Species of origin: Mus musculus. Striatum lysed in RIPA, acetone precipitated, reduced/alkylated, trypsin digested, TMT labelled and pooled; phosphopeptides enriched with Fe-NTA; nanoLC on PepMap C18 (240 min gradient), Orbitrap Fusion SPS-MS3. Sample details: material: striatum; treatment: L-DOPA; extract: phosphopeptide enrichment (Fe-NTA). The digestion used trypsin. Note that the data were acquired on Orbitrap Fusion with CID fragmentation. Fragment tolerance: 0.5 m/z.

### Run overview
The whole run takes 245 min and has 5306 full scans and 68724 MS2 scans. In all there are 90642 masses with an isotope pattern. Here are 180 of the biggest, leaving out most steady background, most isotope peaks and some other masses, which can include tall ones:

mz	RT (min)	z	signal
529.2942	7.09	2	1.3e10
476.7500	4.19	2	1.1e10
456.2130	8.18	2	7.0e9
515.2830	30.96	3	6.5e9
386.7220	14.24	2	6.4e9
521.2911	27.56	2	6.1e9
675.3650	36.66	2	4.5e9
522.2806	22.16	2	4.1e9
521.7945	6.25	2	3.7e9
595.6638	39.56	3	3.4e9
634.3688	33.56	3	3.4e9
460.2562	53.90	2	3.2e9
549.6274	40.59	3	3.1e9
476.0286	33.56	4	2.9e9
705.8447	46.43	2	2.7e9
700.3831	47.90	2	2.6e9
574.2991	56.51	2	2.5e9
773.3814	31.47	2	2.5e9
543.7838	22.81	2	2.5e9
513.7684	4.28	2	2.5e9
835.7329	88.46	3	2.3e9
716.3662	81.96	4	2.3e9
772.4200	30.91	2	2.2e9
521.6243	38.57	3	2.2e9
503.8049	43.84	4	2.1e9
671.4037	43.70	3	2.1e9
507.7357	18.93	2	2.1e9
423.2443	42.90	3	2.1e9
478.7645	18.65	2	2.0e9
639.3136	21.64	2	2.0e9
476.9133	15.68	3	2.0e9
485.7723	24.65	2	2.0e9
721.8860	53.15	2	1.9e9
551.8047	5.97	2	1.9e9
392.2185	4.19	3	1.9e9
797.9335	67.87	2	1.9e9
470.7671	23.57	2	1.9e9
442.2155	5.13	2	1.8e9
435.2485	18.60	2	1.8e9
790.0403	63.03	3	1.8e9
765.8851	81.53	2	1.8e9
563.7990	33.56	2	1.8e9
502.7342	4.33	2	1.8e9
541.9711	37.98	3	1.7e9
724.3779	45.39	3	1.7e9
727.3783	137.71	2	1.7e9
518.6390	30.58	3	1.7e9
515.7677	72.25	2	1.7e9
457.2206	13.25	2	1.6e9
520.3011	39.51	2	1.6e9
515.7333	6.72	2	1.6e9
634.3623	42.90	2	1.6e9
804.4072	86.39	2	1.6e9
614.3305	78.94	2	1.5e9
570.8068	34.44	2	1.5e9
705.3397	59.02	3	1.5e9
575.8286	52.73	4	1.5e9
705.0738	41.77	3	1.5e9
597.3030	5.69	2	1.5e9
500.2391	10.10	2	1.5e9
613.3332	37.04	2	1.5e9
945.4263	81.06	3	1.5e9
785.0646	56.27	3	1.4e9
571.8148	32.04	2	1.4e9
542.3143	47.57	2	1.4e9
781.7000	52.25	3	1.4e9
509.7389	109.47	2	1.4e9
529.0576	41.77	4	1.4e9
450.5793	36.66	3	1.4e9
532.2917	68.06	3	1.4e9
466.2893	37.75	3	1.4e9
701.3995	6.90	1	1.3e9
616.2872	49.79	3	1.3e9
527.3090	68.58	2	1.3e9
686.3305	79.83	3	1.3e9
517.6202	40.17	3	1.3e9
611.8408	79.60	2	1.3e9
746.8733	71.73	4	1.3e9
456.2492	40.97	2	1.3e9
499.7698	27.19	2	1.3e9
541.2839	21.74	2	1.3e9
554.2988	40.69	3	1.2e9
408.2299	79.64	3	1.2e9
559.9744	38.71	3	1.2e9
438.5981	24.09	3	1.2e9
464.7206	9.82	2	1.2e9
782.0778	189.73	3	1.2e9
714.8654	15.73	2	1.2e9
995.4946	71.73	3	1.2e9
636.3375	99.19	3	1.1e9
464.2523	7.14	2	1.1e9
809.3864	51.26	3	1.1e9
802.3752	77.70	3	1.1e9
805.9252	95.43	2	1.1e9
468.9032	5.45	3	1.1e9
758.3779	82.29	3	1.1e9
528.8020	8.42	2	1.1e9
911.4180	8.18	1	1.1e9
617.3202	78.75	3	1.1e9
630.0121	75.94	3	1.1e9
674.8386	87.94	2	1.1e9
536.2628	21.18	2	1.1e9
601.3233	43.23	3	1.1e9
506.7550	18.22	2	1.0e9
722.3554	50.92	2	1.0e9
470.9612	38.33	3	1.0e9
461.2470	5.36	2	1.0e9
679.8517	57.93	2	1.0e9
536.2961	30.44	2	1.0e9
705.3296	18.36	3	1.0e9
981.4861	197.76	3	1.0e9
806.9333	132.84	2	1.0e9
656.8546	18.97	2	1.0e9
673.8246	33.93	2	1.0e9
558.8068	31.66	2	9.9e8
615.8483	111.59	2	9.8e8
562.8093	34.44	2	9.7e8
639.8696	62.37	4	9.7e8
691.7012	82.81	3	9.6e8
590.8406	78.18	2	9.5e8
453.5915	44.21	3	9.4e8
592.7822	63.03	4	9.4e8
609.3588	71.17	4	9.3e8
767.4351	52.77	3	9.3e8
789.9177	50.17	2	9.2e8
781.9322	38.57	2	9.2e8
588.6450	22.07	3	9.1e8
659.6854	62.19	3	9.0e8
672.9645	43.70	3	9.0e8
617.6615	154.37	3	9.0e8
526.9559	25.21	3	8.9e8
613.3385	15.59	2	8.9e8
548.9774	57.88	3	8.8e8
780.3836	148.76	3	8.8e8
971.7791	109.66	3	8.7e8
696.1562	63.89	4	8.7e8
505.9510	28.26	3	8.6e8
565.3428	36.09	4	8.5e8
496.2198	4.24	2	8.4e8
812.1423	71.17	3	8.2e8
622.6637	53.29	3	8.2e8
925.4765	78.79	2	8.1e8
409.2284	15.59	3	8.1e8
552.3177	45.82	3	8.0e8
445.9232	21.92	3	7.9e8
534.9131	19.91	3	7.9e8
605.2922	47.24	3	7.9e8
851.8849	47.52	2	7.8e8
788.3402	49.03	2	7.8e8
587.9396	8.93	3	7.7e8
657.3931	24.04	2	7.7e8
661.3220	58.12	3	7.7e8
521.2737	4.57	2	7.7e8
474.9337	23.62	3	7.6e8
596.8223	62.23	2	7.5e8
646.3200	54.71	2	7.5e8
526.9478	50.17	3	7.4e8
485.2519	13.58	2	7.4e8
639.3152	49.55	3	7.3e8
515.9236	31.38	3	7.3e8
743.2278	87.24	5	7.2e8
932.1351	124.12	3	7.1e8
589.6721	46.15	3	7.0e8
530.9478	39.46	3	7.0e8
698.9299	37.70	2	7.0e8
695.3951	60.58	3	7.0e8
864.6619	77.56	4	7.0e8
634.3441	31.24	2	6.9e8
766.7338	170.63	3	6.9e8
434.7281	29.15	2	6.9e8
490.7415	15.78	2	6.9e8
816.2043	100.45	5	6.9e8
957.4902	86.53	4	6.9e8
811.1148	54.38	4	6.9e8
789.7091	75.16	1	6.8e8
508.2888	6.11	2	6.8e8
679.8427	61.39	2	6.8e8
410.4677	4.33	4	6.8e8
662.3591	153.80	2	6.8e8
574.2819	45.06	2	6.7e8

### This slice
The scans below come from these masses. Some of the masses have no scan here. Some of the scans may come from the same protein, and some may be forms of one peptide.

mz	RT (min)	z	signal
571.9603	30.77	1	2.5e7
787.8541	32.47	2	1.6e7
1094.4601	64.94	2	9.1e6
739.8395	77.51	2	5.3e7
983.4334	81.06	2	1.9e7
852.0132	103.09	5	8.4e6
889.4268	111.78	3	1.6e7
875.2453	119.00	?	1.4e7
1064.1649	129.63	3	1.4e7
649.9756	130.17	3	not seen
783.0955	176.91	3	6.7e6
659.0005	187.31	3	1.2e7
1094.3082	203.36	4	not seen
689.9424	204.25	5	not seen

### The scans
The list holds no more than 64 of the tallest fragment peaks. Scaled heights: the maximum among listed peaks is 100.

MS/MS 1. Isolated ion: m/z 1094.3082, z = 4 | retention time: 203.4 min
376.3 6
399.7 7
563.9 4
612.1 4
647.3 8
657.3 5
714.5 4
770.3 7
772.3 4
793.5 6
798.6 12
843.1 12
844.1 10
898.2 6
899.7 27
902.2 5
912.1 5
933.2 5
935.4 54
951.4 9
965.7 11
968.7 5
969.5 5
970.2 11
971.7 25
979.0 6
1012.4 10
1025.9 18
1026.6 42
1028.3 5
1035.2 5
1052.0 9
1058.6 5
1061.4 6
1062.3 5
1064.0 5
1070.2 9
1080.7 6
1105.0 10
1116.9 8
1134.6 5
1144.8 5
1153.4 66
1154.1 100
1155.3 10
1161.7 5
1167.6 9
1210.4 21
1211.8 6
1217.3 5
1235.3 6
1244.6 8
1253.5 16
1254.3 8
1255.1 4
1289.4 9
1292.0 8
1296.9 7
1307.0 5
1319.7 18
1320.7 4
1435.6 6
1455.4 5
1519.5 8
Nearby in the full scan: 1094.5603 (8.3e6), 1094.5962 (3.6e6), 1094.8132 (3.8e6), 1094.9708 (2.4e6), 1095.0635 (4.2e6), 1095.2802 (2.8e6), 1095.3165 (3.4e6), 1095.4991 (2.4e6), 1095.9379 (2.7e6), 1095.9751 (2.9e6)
Interpretation: (+229.16)-QC(+57.02)EPVQPVTTWEIASLPSTAVTSETLPGSLS(+79.97)PPVEK(+229.16) - 0.85
Source protein: Disks large homolog 1 (Dlg1, Q811D0)
Peak labels: y20++ = 1153.4, b14++ = 935.4, b13++ = 899.7, b6 = 971.7, y21++ = 1210.4, y10 = 1319.7, y22++ or b21-H2O++ = 1253.5, y5 = 798.6, b12++ = 843.1, y6 = 965.7, y19++ or y20-H3PO4++ = 1105.0, y23++ = 1289.4, precursor-H3PO4++++ = 1070.2, b8 = 1167.6, b3 = 647.3, b26-H2O++ = 1519.5, y24-H3PO4++ = 1296.9, y1 = 376.3, y10 isotope = 1320.7

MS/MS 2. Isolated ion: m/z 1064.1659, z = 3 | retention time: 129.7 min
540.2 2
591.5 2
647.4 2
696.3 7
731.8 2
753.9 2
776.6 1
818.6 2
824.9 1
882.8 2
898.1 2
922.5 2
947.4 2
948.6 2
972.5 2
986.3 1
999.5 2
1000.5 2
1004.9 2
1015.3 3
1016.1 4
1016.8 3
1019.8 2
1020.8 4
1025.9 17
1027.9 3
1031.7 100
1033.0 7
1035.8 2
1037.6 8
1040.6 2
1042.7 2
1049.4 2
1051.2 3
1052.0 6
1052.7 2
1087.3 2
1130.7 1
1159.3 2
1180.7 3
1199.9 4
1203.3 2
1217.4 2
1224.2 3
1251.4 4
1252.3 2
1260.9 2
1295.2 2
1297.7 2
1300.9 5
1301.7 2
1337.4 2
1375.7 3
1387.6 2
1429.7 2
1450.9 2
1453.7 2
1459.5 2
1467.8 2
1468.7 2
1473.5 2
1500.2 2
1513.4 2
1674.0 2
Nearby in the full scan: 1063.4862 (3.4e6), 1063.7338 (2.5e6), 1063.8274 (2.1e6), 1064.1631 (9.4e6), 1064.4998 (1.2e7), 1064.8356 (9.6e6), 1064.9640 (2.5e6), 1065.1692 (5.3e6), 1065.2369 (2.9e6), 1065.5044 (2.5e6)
Interpretation: (+229.16)-LFTPTNS(+79.97)QVEEEDK(+229.16)EEEENATGR - 0.45; (+229.16)-LFTPT(+79.97)NSQVEEEDK(+229.16)EEEENATGR - 0.40; (+229.16)-LFT(+79.97)PTNSQVEEEDK(+229.16)EEEENATGR - 0.10
The doubt is over which residue is modified.
Source protein: Rab11 family-interacting protein 5 (Rab11fip5, Q6ZQ33)
Peak labels for the first candidate: precursor-H3PO4+++ = 1031.7, y10++ = 696.3, y16-H2O++ = 1052.0, y20++ = 1300.9, y22-H3PO4++ = 1375.7, y19-H3PO4++ = 1203.3, y13++ = 882.8, b18++ = 1337.4, y6 = 647.4

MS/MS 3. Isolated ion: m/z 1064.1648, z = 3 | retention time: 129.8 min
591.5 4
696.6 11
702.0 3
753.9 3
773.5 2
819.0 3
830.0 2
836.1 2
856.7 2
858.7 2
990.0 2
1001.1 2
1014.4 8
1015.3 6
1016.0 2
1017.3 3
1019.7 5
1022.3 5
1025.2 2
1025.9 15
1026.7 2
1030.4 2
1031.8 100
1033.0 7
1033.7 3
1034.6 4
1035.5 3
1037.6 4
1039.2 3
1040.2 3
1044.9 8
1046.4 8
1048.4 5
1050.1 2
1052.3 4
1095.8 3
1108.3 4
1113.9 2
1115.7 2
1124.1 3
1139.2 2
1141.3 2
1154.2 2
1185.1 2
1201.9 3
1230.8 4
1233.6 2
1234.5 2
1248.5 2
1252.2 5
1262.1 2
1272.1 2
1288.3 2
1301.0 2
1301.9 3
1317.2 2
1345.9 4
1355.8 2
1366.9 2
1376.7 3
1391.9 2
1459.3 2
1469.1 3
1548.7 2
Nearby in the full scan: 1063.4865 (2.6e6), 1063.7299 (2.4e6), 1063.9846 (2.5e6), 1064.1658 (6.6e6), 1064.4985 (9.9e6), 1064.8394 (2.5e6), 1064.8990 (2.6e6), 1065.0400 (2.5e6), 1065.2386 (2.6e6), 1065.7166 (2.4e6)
Interpretation: (+229.16)-LFTPTNS(+79.97)QVEEEDK(+229.16)EEEENATGR - 0.70; (+229.16)-LFTPT(+79.97)NSQVEEEDK(+229.16)EEEENATGR - 0.20; (+229.16)-LFT(+79.97)PTNSQVEEEDK(+229.16)EEEENATGR - 0.10
The doubt is over which residue is modified.
Source protein: Rab11 family-interacting protein 5 (Rab11fip5, Q6ZQ33)
Peak labels for the first candidate: precursor-H3PO4+++ = 1031.8, y10++ = 696.6, y9 = 1034.6, b3 = 591.5, y11++ = 753.9, y9 isotope = 1035.5

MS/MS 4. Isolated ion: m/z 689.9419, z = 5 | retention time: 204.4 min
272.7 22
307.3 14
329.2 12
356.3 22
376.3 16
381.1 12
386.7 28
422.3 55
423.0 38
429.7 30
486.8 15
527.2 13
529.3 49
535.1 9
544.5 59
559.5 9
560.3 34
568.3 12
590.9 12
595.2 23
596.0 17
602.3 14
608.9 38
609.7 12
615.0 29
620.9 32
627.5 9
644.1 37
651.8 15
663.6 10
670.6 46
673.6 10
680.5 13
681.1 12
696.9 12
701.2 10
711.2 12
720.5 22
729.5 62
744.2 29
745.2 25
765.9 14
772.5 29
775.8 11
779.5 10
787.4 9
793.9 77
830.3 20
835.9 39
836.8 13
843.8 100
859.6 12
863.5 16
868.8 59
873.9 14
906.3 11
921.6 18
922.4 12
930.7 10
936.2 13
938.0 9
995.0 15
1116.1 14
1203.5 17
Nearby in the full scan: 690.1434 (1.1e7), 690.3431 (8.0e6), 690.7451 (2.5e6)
Interpretation: (+229.16)-SLVQDAPLSDC(+57.02)TETIEGLAEQTFS(+79.97)PAK(+229.16) - 0.90
Source protein: Alpha-adducin (Add1, E9Q1K3)
Peak labels: y12++ = 793.9, y11++ = 729.5, y3 = 544.5, b3 = 529.3, precursor-H3PO4^5 = 670.6, y8++ = 608.9, b5 = 772.5, y4++ = 356.3, b15-H2O++ = 921.6, y1 = 376.3, b16++ = 995.0, b14++ = 873.9, b15++ = 930.7, y10++ = 701.2

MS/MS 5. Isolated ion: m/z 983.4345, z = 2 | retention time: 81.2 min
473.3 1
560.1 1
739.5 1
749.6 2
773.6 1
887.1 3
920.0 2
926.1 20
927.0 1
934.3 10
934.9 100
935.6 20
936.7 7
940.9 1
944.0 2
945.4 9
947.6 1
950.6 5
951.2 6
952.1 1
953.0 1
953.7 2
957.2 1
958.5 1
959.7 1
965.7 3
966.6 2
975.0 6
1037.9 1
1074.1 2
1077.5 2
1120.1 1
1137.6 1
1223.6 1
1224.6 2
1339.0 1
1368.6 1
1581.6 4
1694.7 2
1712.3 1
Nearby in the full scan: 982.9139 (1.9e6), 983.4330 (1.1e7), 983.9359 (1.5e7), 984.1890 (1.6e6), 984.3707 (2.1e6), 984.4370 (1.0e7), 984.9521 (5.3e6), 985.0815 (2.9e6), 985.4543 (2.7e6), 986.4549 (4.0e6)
Interpretation: (+229.16)-EQMMNSSVSS(+79.97)GSGSLR - 0.30; (+229.16)-EQMMNSSVSSGS(+79.97)GSLR - 0.30; (+229.16)-EQMMNSSVSSGSGS(+79.97)LR - 0.25
The doubt is over which residue is modified.
Source protein: Disks large homolog 1 (Dlg1, Q811D0), if the peptide is right
Peak labels for the first candidate: precursor-H3PO4++ = 934.9, b6 = 950.6

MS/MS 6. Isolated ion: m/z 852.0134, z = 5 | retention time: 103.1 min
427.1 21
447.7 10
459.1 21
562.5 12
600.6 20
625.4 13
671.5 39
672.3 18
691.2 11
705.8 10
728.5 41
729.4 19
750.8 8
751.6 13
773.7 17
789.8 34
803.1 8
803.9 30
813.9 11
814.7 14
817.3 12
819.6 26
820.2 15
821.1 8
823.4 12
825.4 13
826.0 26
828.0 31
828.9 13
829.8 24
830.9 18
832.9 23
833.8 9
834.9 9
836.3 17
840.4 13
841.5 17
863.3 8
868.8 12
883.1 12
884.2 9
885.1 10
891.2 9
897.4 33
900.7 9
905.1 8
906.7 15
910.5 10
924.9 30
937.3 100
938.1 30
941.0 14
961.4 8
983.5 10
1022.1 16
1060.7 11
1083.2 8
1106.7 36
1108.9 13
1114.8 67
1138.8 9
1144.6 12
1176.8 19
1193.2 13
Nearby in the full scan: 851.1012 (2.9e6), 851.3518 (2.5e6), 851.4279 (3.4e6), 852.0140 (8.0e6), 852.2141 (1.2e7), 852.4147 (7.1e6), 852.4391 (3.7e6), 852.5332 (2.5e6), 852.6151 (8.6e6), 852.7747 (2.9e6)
Interpretation: (+229.16)-VSALAGPSS(+79.97)DDENEEESK(+229.16)PEK(+229.16)EDEPQEDAK(+229.16) - 0.35; (+229.16)-VSALAGPS(+79.97)SDDENEEESK(+229.16)PEK(+229.16)EDEPQEDAK(+229.16) - 0.30; (+229.16)-VSALAGPSSDDENEEES(+79.97)K(+229.16)PEK(+229.16)EDEPQEDAK(+229.16) - 0.20
The doubt is over which residue is modified.
Source protein: E3 ubiquitin-protein ligase HECTD1 (Hectd1, Q69ZR2)
Peak labels for the first candidate: y12++ = 937.3, b6 = 728.5, b5 = 671.5, y5 = 819.6, precursor-H3PO4^5 = 832.9, b4 = 600.6, b6 isotope = 729.4, b5 isotope = 672.3, b7 = 825.4, y3 = 562.5, b16-H2O++ = 961.4

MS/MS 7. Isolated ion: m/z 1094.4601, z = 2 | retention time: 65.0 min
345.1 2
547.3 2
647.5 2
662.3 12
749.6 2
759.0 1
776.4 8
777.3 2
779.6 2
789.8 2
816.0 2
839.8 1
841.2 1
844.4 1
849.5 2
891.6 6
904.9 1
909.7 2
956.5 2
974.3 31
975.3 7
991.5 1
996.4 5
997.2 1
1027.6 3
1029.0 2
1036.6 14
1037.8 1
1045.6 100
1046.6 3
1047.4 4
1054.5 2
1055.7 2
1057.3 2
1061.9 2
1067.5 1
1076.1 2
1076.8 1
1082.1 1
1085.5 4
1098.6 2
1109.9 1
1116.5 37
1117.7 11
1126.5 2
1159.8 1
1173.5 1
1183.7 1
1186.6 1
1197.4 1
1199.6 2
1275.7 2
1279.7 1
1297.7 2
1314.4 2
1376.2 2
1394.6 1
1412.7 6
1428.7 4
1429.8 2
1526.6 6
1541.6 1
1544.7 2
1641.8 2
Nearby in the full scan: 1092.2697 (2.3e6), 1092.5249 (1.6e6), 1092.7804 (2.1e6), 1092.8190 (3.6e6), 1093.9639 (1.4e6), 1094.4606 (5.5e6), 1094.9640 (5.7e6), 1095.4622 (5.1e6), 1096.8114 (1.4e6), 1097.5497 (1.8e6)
Interpretation: (+229.16)-DSDDSAAT(+79.97)PQDETIEER - 0.95
Source protein: Triple functional domain protein (Trio, Q0KL02)
Peak labels: precursor-H3PO4++ = 1045.6, y9 = 1116.5, b8-H3PO4 = 974.3, b4 = 662.3, y9 isotope = 1117.7, y6 = 776.4, b8-H3PO4 isotope = 975.3, y13 = 1526.6, b11 = 1412.7, precursor-H2O++ = 1085.5, y13-H3PO4 = 1428.7, b3 = 547.3, b11-H3PO4 = 1314.4, b8-H2O = 1054.5, y9-H2O = 1098.6, y5 = 647.5, b8-H2O isotope = 1055.7, b13-H3PO4 = 1544.7, y13-H3PO4 isotope = 1429.8, y6 isotope = 777.3

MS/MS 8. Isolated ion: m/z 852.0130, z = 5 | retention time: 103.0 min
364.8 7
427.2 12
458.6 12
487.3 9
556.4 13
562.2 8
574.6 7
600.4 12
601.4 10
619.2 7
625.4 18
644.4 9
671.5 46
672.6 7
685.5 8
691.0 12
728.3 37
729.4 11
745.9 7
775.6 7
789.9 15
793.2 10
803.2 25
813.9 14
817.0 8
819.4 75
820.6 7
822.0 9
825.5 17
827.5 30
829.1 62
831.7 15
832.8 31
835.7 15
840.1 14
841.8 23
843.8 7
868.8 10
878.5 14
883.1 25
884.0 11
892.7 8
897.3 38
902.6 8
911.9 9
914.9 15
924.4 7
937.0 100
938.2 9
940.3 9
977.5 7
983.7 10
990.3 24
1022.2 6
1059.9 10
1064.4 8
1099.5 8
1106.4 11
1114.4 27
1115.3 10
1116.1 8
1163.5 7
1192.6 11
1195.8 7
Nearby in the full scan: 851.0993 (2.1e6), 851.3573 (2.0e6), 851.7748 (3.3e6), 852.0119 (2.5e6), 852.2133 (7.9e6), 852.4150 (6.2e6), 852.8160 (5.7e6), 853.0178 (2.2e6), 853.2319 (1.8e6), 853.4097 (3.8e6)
Interpretation: (+229.16)-VSALAGPSSDDENEEES(+79.97)K(+229.16)PEK(+229.16)EDEPQEDAK(+229.16) - 0.35; (+229.16)-VSALAGPSS(+79.97)DDENEEESK(+229.16)PEK(+229.16)EDEPQEDAK(+229.16) - 0.30; (+229.16)-VSALAGPS(+79.97)SDDENEEESK(+229.16)PEK(+229.16)EDEPQEDAK(+229.16) - 0.25
The doubt is over which residue is modified.
Source protein: E3 ubiquitin-protein ligase HECTD1 (Hectd1, Q69ZR2)
Peak labels for the first candidate: y12++ = 937.0, y5 = 819.4, b5 = 671.5, b6 = 728.3, precursor-H3PO4^5 = 832.8, b7 = 825.5, b4 = 600.4, b6 isotope = 729.4, b18++ = 1192.6, b3 = 487.3, y3 = 562.2, y25+++ = 1195.8, b5 isotope = 672.6, y5 isotope = 820.6

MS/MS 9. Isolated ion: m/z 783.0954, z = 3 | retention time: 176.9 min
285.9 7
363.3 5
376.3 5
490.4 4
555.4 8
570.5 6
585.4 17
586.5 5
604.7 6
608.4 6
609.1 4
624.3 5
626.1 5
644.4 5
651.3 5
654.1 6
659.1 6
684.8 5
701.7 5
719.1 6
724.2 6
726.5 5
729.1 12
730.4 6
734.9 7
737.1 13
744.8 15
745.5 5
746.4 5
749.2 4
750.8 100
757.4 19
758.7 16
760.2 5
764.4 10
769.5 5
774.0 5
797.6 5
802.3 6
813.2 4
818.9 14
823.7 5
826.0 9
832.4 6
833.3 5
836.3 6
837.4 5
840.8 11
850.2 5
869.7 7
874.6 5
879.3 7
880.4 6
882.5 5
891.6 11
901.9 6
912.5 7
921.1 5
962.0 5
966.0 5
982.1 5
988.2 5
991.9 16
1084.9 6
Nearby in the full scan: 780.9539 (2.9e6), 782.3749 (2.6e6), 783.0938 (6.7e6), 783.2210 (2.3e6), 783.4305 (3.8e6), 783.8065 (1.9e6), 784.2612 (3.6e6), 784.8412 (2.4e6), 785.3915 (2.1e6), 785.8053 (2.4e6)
Interpretation: (+229.16)-IMETSPTLLQIS(+79.97)PGPPK(+229.16) - 0.90
Source protein: Rab11 family-interacting protein 5 (Rab11fip5, Q6ZQ33)
Peak labels: precursor-H3PO4+++ = 750.8, b3-H2O = 585.4, b11++ = 729.1, y6 = 891.6, b14-H3PO4++ = 840.8, y3 = 570.5, y1 = 376.3, b3-H2O isotope = 586.5

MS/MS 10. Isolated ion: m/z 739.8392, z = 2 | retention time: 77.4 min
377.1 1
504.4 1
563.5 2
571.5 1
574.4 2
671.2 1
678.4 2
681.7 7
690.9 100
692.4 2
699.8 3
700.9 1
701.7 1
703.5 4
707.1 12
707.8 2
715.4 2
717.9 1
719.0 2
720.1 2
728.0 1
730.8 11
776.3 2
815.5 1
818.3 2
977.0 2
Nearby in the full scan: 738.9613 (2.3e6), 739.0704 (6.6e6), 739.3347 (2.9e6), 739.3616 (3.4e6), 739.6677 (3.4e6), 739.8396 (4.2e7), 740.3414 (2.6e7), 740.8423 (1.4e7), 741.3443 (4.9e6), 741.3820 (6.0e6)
Interpretation: (+229.16)-TYS(+79.97)DEASQLR - 0.65; (+229.16)-T(+79.97)YSDEASQLR - 0.25
The doubt is over which residue is modified.
Source protein: Rab11 family-interacting protein 5 (Rab11fip5, Q6ZQ33)
Peak labels for the first candidate: precursor-H3PO4++ = 690.9, precursor-H2O++ = 730.8, y6 = 703.5, b3-H3PO4 = 563.5, b4 = 776.3, b4-H3PO4 = 678.4

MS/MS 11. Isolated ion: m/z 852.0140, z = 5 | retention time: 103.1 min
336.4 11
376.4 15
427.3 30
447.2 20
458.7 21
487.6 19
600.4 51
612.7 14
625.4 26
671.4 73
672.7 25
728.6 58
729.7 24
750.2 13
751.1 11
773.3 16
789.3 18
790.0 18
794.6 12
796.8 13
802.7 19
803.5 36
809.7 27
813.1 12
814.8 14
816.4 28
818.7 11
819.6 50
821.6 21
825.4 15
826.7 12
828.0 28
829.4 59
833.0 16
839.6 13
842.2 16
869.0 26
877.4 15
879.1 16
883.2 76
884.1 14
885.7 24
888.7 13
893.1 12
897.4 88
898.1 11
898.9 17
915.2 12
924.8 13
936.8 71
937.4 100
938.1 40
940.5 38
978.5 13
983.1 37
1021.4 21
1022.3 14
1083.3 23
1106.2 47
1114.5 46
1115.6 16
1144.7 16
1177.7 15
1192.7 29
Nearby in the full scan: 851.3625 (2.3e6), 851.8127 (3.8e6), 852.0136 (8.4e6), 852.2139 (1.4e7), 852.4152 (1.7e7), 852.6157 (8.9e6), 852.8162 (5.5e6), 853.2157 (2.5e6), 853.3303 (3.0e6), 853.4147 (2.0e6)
Interpretation: (+229.16)-VSALAGPSSDDENEEES(+79.97)K(+229.16)PEK(+229.16)EDEPQEDAK(+229.16) - 0.40; (+229.16)-VSALAGPSS(+79.97)DDENEEESK(+229.16)PEK(+229.16)EDEPQEDAK(+229.16) - 0.25; (+229.16)-VSALAGPS(+79.97)SDDENEEESK(+229.16)PEK(+229.16)EDEPQEDAK(+229.16) - 0.25
The doubt is over which residue is modified.
Source protein: E3 ubiquitin-protein ligase HECTD1 (Hectd1, Q69ZR2)
Peak labels for the first candidate: b5 = 671.4, b6 = 728.6, b4 = 600.4, y5 = 819.6, b10 = 1114.5, b18++ = 1192.7, b6 isotope = 729.7, y2 = 447.2, b10 isotope = 1115.6, y1 = 376.4, b7 = 825.4

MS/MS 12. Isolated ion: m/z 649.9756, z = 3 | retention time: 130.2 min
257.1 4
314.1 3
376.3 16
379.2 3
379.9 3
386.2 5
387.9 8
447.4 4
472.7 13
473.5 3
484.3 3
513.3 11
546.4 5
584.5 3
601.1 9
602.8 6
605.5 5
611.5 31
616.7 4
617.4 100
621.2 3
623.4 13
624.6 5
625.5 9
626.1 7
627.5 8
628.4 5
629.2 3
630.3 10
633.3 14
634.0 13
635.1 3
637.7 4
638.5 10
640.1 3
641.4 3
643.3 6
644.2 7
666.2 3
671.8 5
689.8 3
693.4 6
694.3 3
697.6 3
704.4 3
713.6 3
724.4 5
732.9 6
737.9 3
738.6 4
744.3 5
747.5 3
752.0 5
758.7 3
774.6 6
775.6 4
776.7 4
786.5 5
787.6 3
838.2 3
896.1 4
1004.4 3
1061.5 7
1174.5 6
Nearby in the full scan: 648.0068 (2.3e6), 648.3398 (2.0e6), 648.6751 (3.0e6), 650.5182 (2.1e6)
Interpretation: (+229.16)-SS(+79.97)MEMEGIFNHK(+229.16) - 0.60; (+229.16)-S(+79.97)SMEMEGIFNHK(+229.16) - 0.40
The doubt is over which residue is modified.
Source protein: Triple functional domain protein (Trio, Q0KL02)
Peak labels for the first candidate: precursor-H3PO4+++ = 617.4, y1 = 376.3, y6++ = 472.7, y2 = 513.3, y4++ = 387.9, y3 = 627.5, b7 = 1061.5, y4 = 774.6, y10++ = 732.9, b8 = 1174.5, b4 = 744.3, y4 isotope = 775.6, b6 = 1004.4, b2 = 484.3, b11-H3PO4++ = 737.9

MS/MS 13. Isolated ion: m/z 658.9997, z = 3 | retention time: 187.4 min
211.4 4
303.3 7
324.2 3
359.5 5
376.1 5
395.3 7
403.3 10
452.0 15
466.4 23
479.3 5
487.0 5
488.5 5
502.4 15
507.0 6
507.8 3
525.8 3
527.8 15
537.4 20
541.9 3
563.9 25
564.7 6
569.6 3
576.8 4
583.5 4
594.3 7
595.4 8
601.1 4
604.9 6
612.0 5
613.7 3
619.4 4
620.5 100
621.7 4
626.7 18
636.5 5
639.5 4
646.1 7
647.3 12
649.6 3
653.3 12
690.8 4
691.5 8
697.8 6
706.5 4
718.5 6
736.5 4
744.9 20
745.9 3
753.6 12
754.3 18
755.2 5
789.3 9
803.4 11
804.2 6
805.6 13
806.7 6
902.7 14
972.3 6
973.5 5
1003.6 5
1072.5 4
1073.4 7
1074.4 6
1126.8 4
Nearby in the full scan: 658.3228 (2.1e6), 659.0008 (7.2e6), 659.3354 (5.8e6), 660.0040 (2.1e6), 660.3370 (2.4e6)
Interpretation: (+229.16)-NFLNALTS(+79.97)PIEYQR - 0.99
Source protein: Triple functional domain protein (Trio, Q0KL02)
Peak labels: y10-H2O++ = 620.5, y3 = 466.4, precursor-H3PO4+++ = 626.7, b6++ = 452.0, b7++ = 502.4, b6 = 902.7, y6 = 805.6, precursor-H2O+++ = 653.3, y6++ = 403.3, b5 = 789.3, y4 = 595.4, y2 = 303.3, b4 = 718.5, y6 isotope = 806.7, y7++ = 487.0, y8-H3PO4++ = 488.5, b7 = 1003.6, b11-H3PO4++ = 706.5

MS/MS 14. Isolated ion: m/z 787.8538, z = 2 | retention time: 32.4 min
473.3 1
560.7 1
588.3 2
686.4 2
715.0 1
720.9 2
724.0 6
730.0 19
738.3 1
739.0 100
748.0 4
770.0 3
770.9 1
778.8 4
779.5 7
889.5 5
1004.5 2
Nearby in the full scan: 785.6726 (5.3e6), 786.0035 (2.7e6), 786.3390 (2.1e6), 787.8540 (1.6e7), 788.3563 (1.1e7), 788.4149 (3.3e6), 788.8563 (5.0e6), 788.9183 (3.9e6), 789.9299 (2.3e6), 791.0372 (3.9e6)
Interpretation: (+229.16)-SSS(+79.97)DNNTNTLGR - 0.30; (+229.16)-S(+79.97)SSDNNTNTLGR - 0.30; (+229.16)-SS(+79.97)SDNNTNTLGR - 0.30
The doubt is over which residue is modified.
Source protein: E3 ubiquitin-protein ligase HECTD1 (Hectd1, Q69ZR2)
Peak labels for the first candidate: precursor-H3PO4++ = 739.0, y8 = 889.5, y9 = 1004.5, b4 = 686.4, b4-H3PO4 = 588.3, b3-H3PO4 = 473.3

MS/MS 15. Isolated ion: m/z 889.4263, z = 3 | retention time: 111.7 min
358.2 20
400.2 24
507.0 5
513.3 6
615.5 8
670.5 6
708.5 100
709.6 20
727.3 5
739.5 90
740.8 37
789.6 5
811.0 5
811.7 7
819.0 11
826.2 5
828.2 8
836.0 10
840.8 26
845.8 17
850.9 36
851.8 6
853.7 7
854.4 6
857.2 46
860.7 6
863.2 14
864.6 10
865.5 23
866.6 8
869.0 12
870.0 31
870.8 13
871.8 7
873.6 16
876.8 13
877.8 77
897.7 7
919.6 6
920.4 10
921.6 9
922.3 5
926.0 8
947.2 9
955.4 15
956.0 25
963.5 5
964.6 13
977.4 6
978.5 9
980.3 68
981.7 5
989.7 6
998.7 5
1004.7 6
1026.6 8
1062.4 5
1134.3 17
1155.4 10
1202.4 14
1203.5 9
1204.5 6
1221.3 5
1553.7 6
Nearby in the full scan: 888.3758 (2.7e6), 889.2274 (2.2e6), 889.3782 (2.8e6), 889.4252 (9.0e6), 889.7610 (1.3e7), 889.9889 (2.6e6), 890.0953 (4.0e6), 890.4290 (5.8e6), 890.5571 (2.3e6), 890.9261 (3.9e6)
Interpretation: none found

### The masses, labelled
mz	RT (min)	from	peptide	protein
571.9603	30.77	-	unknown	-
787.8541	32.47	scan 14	(+229.16)-SSS(+79.97)DNNTNTLGR (site uncertain)	Hectd1
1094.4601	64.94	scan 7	(+229.16)-DSDDSAAT(+79.97)PQDETIEER	Trio
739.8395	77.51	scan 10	(+229.16)-TYS(+79.97)DEASQLR (site uncertain)	Rab11fip5
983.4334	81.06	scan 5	(+229.16)-EQMMNSSVSS(+79.97)GSGSLR (only a guess)	Dlg1, if the peptide is right
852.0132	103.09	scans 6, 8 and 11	(+229.16)-VSALAGPSSDDENEEES(+79.97)K(+229.16)PEK(+229.16)EDEPQEDAK(+229.16) (site uncertain)	Hectd1
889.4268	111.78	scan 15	unknown	-
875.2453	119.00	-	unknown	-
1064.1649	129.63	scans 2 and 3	(+229.16)-LFTPTNS(+79.97)QVEEEDK(+229.16)EEEENATGR (site uncertain)	Rab11fip5
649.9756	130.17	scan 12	(+229.16)-SS(+79.97)MEMEGIFNHK(+229.16) (site uncertain)	Trio
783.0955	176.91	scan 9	(+229.16)-IMETSPTLLQIS(+79.97)PGPPK(+229.16)	Rab11fip5
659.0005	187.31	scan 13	(+229.16)-NFLNALTS(+79.97)PIEYQR	Trio
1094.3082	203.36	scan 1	(+229.16)-QC(+57.02)EPVQPVTTWEIASLPSTAVTSETLPGSLS(+79.97)PPVEK(+229.16)	Dlg1
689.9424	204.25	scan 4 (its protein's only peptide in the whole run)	(+229.16)-SLVQDAPLSDC(+57.02)TETIEGLAEQTFS(+79.97)PAK(+229.16)	Add1 (rests on one peptide)

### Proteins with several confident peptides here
- Scans 2, 3, 9 and 10: 3 peptides of Rab11 family-interacting protein 5 (Rab11fip5, Q6ZQ33). These scans cover residues 340-349, 919-941 and 1337-1353 of its 1353 residues.
- Scans 6, 8, 11 and 14: 2 peptides of E3 ubiquitin-protein ligase HECTD1 (Hectd1, Q69ZR2). These scans cover residues 625-654 and 1574-1585 of its 2618 residues.
- Scans 7, 12 and 13: 3 peptides of Triple functional domain protein (Trio, Q0KL02). These scans cover residues 1723-1734, 1817-1833 and 2275-2288 of its 3102 residues.